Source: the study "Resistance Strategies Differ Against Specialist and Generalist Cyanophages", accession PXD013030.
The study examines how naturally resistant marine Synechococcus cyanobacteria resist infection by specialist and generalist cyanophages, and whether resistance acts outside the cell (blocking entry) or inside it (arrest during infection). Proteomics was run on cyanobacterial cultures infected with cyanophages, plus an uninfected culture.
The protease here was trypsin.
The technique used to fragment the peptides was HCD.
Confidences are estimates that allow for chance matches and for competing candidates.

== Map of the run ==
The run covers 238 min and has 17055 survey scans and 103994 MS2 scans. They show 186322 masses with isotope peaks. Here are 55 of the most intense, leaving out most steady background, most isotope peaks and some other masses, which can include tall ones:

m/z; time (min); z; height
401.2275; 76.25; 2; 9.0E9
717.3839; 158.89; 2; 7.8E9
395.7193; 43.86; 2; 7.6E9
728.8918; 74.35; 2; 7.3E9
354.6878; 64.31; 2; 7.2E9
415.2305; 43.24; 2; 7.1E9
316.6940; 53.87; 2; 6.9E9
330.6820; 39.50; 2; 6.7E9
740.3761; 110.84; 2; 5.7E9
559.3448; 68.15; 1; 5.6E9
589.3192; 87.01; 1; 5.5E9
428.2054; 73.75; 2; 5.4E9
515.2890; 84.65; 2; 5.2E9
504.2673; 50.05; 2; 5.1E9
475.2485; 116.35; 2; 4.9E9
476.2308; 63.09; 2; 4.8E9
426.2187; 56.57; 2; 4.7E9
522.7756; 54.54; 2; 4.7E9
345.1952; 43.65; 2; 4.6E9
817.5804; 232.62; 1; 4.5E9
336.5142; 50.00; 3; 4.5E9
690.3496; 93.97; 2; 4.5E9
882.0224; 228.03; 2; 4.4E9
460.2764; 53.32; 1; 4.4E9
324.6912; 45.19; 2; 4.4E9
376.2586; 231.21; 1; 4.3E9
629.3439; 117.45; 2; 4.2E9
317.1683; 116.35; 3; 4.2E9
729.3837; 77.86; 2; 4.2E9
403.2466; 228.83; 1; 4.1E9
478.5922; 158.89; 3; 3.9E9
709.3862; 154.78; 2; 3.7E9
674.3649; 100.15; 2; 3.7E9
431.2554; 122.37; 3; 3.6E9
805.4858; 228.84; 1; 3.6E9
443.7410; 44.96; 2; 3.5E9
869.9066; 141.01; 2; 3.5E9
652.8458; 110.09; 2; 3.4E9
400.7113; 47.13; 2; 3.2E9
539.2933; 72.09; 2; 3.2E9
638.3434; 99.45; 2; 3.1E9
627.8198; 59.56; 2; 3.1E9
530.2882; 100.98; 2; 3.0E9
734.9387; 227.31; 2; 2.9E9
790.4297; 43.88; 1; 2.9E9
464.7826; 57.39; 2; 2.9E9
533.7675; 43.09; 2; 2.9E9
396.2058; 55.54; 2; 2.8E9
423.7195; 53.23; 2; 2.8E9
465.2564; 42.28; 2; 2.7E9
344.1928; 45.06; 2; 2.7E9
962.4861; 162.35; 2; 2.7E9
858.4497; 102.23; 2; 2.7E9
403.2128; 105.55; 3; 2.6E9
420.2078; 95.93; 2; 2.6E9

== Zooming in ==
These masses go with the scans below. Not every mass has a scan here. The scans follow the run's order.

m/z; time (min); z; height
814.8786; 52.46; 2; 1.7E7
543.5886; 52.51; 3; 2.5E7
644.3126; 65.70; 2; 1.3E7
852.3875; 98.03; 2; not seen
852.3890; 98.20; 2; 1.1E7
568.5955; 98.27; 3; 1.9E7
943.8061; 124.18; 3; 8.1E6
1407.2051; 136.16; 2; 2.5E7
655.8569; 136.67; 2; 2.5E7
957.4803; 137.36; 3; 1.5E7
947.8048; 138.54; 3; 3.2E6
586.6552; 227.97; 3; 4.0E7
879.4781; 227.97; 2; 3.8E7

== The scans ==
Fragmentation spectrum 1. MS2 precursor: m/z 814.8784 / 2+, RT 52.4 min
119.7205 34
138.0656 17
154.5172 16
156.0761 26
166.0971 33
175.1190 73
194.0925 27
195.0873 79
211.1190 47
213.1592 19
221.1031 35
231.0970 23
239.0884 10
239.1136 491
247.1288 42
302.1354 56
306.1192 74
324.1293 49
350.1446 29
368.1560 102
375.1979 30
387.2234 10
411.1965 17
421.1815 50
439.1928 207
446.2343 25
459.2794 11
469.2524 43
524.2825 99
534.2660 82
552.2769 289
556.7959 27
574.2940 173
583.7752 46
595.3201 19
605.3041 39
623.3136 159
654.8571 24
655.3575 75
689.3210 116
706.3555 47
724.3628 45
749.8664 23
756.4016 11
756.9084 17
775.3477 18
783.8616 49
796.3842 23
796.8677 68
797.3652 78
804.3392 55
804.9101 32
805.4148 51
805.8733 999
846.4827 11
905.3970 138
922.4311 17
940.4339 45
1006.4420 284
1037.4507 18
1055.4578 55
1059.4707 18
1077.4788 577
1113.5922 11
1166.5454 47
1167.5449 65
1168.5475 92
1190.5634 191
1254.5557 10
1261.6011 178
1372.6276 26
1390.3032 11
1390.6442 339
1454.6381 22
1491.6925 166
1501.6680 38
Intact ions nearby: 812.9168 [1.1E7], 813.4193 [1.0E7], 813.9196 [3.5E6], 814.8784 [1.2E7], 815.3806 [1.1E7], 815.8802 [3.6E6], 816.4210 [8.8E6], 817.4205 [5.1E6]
First choice: HTEAIATTDDQAAER
Estimated probability: 0.99
Peak labels: [(175.1190, "y1"), (375.1979, "y3"), (446.2343, "y4"), (574.2940, "y5"), (689.3210, "y6"), (905.3970, "y8"), (1006.4420, "y9"), (1077.4788, "y10"), (1190.5634, "y11"), (1261.6011, "y12"), (1390.6442, "y13"), (1491.6925, "y14"), (239.1136, "b2"), (368.1560, "b3"), (439.1928, "b4"), (552.2769, "b5"), (623.3136, "b6"), (724.3628, "b7"), (940.4339, "b9"), (1055.4578, "b10"), (1254.5557, "b12"), (1454.6381, "b14"), (1059.4707, "y10-H2O"), (1372.6276, "y13-H2O"), (221.1031, "b2-H2O"), (350.1446, "b3-H2O"), (421.1815, "b4-H2O"), (534.2660, "b5-H2O"), (605.3041, "b6-H2O"), (706.3555, "b7-H2O"), (922.4311, "b9-H2O"), (1037.4507, "b10-H2O"), (211.1190, "a2"), (411.1965, "a4"), (524.2825, "a5"), (595.3201, "a6"), (805.8733, "precursor-H2O(2+)"), (231.0970, "internal TE"), (302.1354, "internal TEA"), (387.2234, "internal IATT")]

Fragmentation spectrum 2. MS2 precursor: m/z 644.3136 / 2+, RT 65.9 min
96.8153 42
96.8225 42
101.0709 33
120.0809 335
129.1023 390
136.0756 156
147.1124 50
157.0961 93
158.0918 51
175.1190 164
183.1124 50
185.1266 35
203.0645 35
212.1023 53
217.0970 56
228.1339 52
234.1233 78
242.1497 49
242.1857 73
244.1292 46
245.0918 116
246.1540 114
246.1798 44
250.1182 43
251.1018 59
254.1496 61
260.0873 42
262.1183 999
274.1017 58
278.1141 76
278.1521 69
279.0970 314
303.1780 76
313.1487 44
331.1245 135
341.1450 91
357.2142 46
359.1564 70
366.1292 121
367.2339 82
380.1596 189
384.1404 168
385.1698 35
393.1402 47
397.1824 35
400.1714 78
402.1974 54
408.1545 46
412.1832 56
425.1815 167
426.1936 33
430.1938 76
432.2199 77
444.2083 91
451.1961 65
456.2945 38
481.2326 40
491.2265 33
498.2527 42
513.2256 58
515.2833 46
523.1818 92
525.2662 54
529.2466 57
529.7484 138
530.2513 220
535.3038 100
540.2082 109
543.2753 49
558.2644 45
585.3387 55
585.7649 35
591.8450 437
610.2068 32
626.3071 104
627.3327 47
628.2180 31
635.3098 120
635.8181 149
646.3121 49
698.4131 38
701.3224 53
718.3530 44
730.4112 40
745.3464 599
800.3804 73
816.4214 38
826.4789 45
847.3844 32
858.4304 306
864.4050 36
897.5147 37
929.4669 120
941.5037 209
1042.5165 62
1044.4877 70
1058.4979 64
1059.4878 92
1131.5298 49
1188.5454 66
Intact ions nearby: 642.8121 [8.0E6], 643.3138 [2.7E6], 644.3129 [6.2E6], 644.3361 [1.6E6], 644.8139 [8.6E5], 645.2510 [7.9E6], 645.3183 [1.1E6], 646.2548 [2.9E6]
First choice: VGSDALTPDEQR
Estimated probability: 0.99
Peak labels: [(175.1190, "y1"), (303.1780, "y2"), (432.2199, "y3"), (745.3464, "y6"), (858.4304, "y7"), (929.4669, "y8"), (1044.4877, "y9"), (1131.5298, "y10"), (1188.5454, "y11"), (157.0961, "b2"), (244.1292, "b3"), (359.1564, "b4"), (430.1938, "b5"), (543.2753, "b6"), (158.0918, "y1-NH3"), (585.7649, "y11-H2O(2+)"), (341.1450, "b4-H2O"), (412.1832, "b5-H2O"), (525.2662, "b6-H2O"), (626.3071, "b7-H2O"), (129.1023, "a2"), (402.1974, "a5"), (515.2833, "a6"), (635.3098, "precursor-H2O(2+)"), (260.0873, "internal GSD"), (274.1017, "internal SDA"), (331.1245, "internal GSDA"), (101.0709, "immonium Q")]

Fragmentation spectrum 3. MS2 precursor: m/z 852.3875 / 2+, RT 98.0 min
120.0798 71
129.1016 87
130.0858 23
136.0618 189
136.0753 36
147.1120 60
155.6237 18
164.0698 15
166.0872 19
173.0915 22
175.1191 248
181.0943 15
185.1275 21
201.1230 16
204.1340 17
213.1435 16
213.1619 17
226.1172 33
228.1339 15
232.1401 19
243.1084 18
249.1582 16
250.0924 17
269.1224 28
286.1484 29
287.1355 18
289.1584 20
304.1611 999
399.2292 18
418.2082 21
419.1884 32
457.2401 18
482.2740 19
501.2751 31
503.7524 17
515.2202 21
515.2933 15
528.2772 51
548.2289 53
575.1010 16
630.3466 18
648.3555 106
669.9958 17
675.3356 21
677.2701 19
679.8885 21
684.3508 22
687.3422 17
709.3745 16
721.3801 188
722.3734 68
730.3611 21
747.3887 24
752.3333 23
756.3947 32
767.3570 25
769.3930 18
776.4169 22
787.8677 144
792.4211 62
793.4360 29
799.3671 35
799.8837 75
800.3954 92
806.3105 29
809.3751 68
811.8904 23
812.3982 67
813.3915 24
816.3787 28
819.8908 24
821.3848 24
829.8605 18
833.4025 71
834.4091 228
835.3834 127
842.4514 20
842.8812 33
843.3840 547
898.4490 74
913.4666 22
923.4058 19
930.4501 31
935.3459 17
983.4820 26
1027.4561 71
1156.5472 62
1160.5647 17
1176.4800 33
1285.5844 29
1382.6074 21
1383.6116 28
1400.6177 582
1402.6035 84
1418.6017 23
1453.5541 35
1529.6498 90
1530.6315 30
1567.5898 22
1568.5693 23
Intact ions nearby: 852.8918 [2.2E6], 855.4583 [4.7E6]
First choice: ERLEQLEEEEDER
Estimated probability: 0.99
Peak labels: [(175.1191, "y1"), (304.1611, "y2"), (419.1884, "y3"), (548.2289, "y4"), (677.2701, "y5"), (806.3105, "y6"), (935.3459, "y7"), (1176.4800, "y9"), (1418.6017, "y11"), (787.8677, "y12(2+)"), (286.1484, "b2"), (399.2292, "b3"), (528.2772, "b4"), (898.4490, "b7"), (1156.5472, "b9"), (1285.5844, "b10"), (1400.6177, "b11"), (1529.6498, "b12"), (287.1355, "y2-NH3"), (269.1224, "b2-NH3"), (1382.6074, "b11-H2O"), (1383.6116, "b11-NH3"), (843.3840, "precursor-H2O(2+)")]

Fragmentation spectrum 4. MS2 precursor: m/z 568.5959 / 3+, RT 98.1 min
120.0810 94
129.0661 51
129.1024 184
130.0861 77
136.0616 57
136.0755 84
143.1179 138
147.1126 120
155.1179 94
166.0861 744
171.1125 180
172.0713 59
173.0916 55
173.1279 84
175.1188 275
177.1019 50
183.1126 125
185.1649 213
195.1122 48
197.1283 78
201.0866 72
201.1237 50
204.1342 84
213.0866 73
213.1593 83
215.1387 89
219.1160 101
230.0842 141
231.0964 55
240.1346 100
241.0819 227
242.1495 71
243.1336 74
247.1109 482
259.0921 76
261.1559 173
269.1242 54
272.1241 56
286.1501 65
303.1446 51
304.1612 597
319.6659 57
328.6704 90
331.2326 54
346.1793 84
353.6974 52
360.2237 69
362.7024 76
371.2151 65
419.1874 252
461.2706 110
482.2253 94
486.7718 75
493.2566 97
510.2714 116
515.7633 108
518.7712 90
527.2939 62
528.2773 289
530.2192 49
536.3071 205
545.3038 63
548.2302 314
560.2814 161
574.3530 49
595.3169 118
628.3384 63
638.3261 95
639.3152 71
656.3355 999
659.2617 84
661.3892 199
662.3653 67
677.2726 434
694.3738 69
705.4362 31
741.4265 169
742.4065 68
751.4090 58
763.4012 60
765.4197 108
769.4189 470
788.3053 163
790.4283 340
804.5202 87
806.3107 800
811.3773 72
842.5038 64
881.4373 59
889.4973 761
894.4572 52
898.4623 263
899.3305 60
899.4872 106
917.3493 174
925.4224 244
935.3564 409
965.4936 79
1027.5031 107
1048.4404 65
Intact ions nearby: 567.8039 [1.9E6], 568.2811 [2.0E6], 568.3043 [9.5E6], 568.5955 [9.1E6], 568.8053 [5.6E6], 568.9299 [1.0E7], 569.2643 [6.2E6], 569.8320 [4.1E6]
The same neutral mass as scan 3, at another charge and at about the same time. Recurring here: that scan's b7, y1, y2, y3, y4, y5, y6 and y7.
First choice: ERLEQLEEEEDER
Estimated probability: 0.99
Peak labels: [(175.1188, "y1"), (304.1612, "y2"), (419.1874, "y3"), (548.2302, "y4"), (677.2726, "y5"), (806.3107, "y6"), (935.3564, "y7"), (1048.4404, "y8"), (286.1501, "b2"), (528.2773, "b4"), (656.3355, "b5"), (328.6704, "b5(2+)"), (769.4189, "b6"), (898.4623, "b7"), (1027.5031, "b8"), (530.2192, "y4-H2O"), (659.2617, "y5-H2O"), (788.3053, "y6-H2O"), (917.3493, "y7-H2O"), (269.1242, "b2-NH3"), (510.2714, "b4-H2O"), (638.3261, "b5-H2O"), (319.6659, "b5-H2O(2+)"), (751.4090, "b6-H2O"), (881.4373, "b7-NH3"), (628.3384, "a5"), (741.4265, "a6"), (215.1387, "internal LE-CO"), (231.0964, "internal EE-CO"), (241.0819, "internal EE-H2O"), (242.1495, "internal QL"), (243.1336, "internal LE"), (259.0921, "internal EE"), (527.2939, "internal RLEQ")]
Another precursor seems to contribute: VM(ox)VESITVGGK, 2+, precursor 568.30. Ions: y1 147.1126, y2 204.1342, b2 247.1109, y3 261.1559, b3 346.1793, y4 360.2237, y5 461.2706, y6 574.3530, y7 661.3892, y8 790.4283, y9 889.4973

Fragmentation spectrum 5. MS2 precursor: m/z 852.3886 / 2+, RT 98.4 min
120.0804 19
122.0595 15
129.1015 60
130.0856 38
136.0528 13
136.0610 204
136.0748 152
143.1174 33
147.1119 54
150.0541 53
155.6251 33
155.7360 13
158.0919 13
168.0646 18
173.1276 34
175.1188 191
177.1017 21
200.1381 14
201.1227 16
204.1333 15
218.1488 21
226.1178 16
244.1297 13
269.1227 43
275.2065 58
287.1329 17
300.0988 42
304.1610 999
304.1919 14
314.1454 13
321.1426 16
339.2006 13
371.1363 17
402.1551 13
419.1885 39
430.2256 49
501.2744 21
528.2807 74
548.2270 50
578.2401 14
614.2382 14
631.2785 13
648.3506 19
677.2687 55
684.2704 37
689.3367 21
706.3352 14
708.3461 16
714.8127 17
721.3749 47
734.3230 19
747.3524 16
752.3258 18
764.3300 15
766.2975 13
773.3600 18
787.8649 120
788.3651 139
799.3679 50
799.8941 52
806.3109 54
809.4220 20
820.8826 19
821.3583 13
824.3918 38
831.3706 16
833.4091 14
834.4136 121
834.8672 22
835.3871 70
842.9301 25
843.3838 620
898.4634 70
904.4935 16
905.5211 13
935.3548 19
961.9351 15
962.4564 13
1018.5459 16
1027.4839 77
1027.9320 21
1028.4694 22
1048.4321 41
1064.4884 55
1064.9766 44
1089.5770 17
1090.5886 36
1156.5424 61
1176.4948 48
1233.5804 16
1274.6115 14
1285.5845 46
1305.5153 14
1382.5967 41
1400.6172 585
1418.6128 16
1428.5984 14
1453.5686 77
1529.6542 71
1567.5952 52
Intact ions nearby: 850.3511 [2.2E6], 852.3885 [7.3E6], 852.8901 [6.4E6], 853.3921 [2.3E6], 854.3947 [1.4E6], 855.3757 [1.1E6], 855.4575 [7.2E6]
Same precursor as scan 3 and at about the same time. Recurring here: that scan's y3, y4, y5, y6, y7, y9, y11 and y12(2+).
First choice: ERLEQLEEEEDER
Estimated probability: 0.99
Peak labels: [(175.1188, "y1"), (304.1610, "y2"), (419.1885, "y3"), (548.2270, "y4"), (677.2687, "y5"), (806.3109, "y6"), (935.3548, "y7"), (1048.4321, "y8"), (1176.4948, "y9"), (1418.6128, "y11"), (787.8649, "y12(2+)"), (528.2807, "b4"), (898.4634, "b7"), (1156.5424, "b9"), (1285.5845, "b10"), (1400.6172, "b11"), (1529.6542, "b12"), (158.0919, "y1-NH3"), (287.1329, "y2-NH3"), (402.1551, "y3-NH3"), (269.1227, "b2-NH3"), (1382.5967, "b11-H2O"), (843.3838, "precursor-H2O(2+)"), (788.3651, "y12(2+) isotope")]

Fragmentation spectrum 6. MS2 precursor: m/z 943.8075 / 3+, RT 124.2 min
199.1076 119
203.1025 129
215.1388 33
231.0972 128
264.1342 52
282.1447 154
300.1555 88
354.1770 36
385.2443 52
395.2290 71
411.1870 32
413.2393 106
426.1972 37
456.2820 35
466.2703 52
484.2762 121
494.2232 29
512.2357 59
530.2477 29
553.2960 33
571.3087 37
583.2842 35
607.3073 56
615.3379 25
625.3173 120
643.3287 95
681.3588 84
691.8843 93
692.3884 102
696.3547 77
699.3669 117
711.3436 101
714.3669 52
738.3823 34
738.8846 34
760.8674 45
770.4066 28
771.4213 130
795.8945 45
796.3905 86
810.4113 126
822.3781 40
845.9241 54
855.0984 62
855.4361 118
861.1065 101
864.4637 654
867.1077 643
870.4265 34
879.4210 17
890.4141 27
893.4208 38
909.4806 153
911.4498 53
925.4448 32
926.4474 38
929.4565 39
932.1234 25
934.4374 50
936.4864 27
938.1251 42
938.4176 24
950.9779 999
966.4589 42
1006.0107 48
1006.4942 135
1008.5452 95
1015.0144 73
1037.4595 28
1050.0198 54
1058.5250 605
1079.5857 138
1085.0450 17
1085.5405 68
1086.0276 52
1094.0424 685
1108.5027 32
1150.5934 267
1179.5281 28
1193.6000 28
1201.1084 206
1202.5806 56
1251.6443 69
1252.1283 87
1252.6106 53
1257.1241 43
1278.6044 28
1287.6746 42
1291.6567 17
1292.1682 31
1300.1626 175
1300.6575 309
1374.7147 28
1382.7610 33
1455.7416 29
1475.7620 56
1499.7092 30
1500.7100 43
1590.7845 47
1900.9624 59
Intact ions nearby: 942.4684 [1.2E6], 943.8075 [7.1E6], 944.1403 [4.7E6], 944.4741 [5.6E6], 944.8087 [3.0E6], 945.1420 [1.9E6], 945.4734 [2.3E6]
First choice: no peptide assigned

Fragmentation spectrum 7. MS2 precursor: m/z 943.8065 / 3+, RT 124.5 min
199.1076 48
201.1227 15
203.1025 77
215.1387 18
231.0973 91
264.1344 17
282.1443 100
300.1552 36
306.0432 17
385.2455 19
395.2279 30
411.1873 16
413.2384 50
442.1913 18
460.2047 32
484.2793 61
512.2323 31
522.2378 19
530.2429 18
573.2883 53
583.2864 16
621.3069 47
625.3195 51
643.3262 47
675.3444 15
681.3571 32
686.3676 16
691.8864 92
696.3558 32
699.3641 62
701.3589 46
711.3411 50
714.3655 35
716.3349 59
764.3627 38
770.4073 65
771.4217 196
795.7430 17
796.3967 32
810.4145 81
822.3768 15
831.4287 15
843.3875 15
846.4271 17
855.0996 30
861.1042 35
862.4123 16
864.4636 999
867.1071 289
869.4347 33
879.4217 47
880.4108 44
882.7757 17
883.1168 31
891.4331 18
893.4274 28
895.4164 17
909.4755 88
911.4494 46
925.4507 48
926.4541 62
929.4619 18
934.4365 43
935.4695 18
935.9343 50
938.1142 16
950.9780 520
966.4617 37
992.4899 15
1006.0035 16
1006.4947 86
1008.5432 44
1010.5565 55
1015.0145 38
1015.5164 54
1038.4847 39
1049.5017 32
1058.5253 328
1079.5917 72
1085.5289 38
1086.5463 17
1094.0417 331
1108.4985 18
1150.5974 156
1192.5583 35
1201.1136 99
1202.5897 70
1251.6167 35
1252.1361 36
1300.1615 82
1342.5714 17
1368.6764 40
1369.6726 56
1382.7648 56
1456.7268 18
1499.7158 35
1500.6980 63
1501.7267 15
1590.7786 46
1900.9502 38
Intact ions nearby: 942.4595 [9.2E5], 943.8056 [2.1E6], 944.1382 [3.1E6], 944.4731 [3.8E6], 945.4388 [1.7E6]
First choice: no reliable match

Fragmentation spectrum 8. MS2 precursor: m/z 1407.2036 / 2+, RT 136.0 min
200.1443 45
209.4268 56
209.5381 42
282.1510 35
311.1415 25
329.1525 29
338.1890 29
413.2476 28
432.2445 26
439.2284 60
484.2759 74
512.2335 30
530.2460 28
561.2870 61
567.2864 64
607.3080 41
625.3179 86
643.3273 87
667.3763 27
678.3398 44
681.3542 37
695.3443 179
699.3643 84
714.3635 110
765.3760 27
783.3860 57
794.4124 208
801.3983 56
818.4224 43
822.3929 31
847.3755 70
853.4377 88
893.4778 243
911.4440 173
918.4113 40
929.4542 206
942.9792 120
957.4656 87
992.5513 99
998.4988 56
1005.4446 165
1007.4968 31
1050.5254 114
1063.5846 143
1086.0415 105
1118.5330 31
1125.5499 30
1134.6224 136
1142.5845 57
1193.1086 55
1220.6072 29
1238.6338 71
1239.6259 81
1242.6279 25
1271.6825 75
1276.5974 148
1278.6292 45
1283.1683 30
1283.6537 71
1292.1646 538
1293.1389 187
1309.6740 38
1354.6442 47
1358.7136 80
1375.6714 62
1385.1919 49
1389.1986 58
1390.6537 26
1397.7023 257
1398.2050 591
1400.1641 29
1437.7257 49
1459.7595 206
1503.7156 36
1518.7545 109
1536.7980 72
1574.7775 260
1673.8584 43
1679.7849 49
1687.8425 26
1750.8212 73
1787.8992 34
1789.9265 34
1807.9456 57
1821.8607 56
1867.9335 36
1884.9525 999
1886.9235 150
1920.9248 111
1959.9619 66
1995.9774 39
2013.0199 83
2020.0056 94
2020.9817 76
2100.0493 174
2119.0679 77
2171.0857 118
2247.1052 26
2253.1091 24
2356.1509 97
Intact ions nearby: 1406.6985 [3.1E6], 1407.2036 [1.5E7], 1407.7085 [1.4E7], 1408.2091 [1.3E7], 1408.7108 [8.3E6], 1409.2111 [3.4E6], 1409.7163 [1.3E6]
First choice: TEPTTLASQPNVDTSHAAVVVQQTYR
Estimated probability: 0.99
Peak labels: [(439.2284, "y3"), (567.2864, "y4"), (695.3443, "y5"), (794.4124, "y6"), (893.4778, "y7"), (992.5513, "y8"), (1063.5846, "y9"), (1134.6224, "y10"), (1271.6825, "y11"), (1358.7136, "y12"), (1459.7595, "y13"), (1574.7775, "y14"), (1673.8584, "y15"), (1787.8992, "y16"), (1884.9525, "y17"), (942.9792, "y17(2+)"), (2013.0199, "y18"), (2100.0493, "y19"), (1050.5254, "y19(2+)"), (2171.0857, "y20"), (1086.0415, "y20(2+)"), (1142.5845, "y21(2+)"), (1193.1086, "y22(2+)"), (1292.1646, "y24(2+)"), (530.2460, "b5"), (643.3273, "b6"), (714.3635, "b7"), (801.3983, "b8"), (929.4542, "b9"), (1239.6259, "b12"), (1354.6442, "b13"), (1679.7849, "b16"), (1750.8212, "b17"), (1821.8607, "b18"), (1920.9248, "b19"), (2020.0056, "b20"), (2119.0679, "b21"), (2247.1052, "b22"), (1867.9335, "y17-NH3"), (1995.9774, "y18-NH3"), (998.4988, "y18-NH3(2+)"), (1283.6537, "y24-NH3(2+)"), (512.2335, "b5-H2O"), (625.3179, "b6-H2O"), (783.3860, "b8-H2O"), (1398.2050, "precursor-H2O(2+)"), (484.2759, "internal PTTLA")]

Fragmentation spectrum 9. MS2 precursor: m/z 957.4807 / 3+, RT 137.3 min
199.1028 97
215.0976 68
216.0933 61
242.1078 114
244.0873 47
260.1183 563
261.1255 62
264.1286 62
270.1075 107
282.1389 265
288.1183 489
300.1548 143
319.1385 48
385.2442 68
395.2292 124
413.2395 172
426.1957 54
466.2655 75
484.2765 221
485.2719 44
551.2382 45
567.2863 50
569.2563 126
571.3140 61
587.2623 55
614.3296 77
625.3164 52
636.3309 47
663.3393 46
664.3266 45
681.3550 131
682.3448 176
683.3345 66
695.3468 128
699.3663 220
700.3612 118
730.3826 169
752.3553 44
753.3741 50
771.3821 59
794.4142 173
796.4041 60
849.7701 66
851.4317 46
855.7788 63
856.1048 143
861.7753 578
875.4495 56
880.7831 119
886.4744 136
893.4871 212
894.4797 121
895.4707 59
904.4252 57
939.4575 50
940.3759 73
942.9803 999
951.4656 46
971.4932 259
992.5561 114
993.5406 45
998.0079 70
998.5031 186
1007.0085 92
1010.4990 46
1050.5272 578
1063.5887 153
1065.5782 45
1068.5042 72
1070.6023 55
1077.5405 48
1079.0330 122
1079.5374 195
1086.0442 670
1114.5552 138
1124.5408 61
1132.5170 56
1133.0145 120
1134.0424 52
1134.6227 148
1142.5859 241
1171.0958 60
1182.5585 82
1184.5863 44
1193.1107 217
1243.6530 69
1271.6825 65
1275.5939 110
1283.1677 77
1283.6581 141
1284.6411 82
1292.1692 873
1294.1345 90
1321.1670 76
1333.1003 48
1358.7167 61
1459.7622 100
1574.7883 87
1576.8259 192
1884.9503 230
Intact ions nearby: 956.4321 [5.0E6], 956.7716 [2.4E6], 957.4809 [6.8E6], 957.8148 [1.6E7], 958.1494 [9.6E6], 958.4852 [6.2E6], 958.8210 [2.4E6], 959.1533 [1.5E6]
First choice: (cam)-TEPTTLASQPNVDTSHAAVVVQQTYR
Estimated probability: 0.35
Not ruled out: TE(cam)PTTLASQPNVDTSHAAVVVQQTYR (0.30)
The fragments leave the site open.
Peak labels, assuming the first: [(567.2863, "y4"), (695.3468, "y5"), (794.4142, "y6"), (893.4871, "y7"), (992.5561, "y8"), (1063.5887, "y9"), (1134.6227, "y10"), (1271.6825, "y11"), (1358.7167, "y12"), (1459.7622, "y13"), (730.3826, "y13(2+)"), (1574.7883, "y14"), (1884.9503, "y17"), (942.9803, "y17(2+)"), (1007.0085, "y18(2+)"), (1050.5272, "y19(2+)"), (1086.0442, "y20(2+)"), (1142.5859, "y21(2+)"), (1193.1107, "y22(2+)"), (1292.1692, "y24(2+)"), (861.7753, "y24(3+)"), (288.1183, "b2"), (587.2623, "b5"), (771.3821, "b7"), (904.4252, "b17(2+)"), (998.0079, "y18-H2O(2+)"), (998.5031, "y18-NH3(2+)"), (1077.5405, "y20-NH3(2+)"), (1184.5863, "y22-NH3(2+)"), (1283.6581, "y24-NH3(2+)"), (270.1075, "b2-H2O"), (569.2563, "b5-H2O"), (682.3448, "b6-H2O"), (753.3741, "b7-H2O"), (1079.5374, "b21-H2O(2+)"), (300.1548, "internal PTT"), (413.2395, "internal PTTL"), (426.1957, "internal PNVD"), (484.2765, "internal PTTLA")]

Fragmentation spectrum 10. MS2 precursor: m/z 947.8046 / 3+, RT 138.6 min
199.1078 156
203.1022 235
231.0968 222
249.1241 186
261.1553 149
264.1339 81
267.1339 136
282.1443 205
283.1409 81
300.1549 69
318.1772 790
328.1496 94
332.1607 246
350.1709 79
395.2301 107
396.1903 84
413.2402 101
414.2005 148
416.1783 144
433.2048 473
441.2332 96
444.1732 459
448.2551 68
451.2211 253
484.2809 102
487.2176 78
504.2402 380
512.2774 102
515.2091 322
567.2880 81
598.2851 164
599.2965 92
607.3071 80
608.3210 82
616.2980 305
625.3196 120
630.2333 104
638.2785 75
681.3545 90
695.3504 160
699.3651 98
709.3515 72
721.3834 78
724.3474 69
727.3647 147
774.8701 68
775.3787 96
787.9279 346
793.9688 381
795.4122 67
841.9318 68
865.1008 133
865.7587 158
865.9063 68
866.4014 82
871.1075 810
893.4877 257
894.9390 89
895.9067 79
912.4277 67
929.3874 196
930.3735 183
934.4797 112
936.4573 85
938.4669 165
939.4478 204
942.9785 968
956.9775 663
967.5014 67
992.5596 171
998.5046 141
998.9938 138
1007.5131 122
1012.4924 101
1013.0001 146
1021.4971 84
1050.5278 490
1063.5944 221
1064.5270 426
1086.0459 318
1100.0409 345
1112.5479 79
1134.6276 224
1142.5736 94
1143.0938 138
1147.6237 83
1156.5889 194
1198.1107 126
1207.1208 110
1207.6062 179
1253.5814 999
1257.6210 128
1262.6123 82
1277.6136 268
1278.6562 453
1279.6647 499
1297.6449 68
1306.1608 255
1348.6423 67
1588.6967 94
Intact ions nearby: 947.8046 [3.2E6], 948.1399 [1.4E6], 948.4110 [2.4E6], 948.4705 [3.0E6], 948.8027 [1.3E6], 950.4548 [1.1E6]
First choice: TEPTTLAS(fo)QPNVDTSHAAVVVQQTYR
Estimated probability: 0.30
Not ruled out: TEPTTLASQPNVDTS(fo)HAAVVVQQTYR (0.30); TEPTTLASQPNVDT(fo)SHAAVVVQQTYR (0.20)
The fragments leave the site open.
Peak labels, assuming the first: [(567.2880, "y4"), (695.3504, "y5"), (893.4877, "y7"), (992.5596, "y8"), (1063.5944, "y9"), (1134.6276, "y10"), (942.9785, "y17(2+)"), (1064.5270, "y19(2+)"), (1100.0409, "y20(2+)"), (1156.5889, "y21(2+)"), (1207.1208, "y22(2+)"), (1257.6210, "y23(2+)"), (1306.1608, "y24(2+)"), (871.1075, "y24(3+)"), (231.0968, "b2"), (328.1496, "b3"), (721.3834, "y13-H2O(2+)"), (934.4797, "y17-NH3(2+)"), (998.5046, "y18-NH3(2+)"), (1198.1107, "y22-H2O(2+)"), (1297.6449, "y24-NH3(2+)"), (625.3196, "b6-H2O"), (939.4478, "b9-H2O"), (203.1022, "a2"), (300.1549, "a3"), (413.2402, "internal PTTL"), (484.2809, "internal PTTLA")]

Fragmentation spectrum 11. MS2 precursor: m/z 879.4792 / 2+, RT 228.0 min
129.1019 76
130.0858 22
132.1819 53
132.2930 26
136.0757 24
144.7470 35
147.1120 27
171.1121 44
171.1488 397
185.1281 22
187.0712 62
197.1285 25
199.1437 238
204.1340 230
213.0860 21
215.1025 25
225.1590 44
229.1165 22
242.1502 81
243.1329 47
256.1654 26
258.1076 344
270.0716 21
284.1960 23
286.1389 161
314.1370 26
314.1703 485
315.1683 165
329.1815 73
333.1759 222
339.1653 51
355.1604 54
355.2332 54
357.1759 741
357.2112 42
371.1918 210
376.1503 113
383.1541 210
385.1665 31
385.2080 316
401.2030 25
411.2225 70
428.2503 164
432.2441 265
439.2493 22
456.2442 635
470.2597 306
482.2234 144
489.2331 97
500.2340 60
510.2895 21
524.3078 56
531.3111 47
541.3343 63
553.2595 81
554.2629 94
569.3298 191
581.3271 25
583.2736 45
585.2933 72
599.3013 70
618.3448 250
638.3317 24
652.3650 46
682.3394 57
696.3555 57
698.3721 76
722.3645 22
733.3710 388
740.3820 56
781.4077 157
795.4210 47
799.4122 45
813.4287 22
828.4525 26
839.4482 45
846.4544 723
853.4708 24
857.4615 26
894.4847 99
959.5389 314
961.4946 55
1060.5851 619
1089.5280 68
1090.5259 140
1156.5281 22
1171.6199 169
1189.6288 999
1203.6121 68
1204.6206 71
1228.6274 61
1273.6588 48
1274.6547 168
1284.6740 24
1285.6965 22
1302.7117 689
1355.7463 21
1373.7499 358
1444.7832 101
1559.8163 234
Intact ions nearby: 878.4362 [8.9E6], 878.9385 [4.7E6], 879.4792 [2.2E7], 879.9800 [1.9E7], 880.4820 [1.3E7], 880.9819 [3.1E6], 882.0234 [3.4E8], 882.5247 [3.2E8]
First choice: VVDAAIETIIDSVVEGK
Estimated probability: 0.99
Peak labels: [(147.1120, "y1"), (204.1340, "y2"), (333.1759, "y3"), (432.2441, "y4"), (531.3111, "y5"), (618.3448, "y6"), (733.3710, "y7"), (846.4544, "y8"), (959.5389, "y9"), (1060.5851, "y10"), (1189.6288, "y11"), (1302.7117, "y12"), (1373.7499, "y13"), (1444.7832, "y14"), (1559.8163, "y15"), (199.1437, "b2"), (314.1703, "b3"), (385.2080, "b4"), (456.2442, "b5"), (569.3298, "b6"), (698.3721, "b7"), (799.4122, "b8"), (129.1019, "y1-H2O"), (130.0858, "y1-NH3"), (315.1683, "y3-H2O"), (1171.6199, "y11-H2O"), (1285.6965, "y12-NH3"), (1355.7463, "y13-H2O"), (781.4077, "b8-H2O"), (894.4847, "b9-H2O"), (171.1488, "a2"), (357.2112, "a4"), (428.2503, "a5"), (541.3343, "a6"), (185.1281, "internal AI"), (187.0712, "internal DA"), (215.1025, "internal VD"), (229.1165, "internal ID"), (243.1329, "internal IE"), (256.1654, "internal AAI"), (258.1076, "internal DAA"), (286.1389, "internal VDA"), (357.1759, "internal VDAA"), (371.1918, "internal DAAI"), (401.2030, "internal DSVV")]

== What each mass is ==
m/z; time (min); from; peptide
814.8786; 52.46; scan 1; HTEAIATTDDQAAER
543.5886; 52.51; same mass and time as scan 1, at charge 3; HTEAIATTDDQAAER
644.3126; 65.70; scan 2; VGSDALTPDEQR
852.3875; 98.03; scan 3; ERLEQLEEEEDER
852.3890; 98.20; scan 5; ERLEQLEEEEDER
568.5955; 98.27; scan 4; ERLEQLEEEEDER
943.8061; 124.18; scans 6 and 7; unassigned
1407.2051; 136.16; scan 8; TEPTTLASQPNVDTSHAAVVVQQTYR
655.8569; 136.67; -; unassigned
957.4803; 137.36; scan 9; (cam)-TEPTTLASQPNVDTSHAAVVVQQTYR (only a guess)
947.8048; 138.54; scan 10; TEPTTLAS(fo)QPNVDTSHAAVVVQQTYR (only a guess)
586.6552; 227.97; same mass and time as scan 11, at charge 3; VVDAAIETIIDSVVEGK
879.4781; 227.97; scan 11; VVDAAIETIIDSVVEGK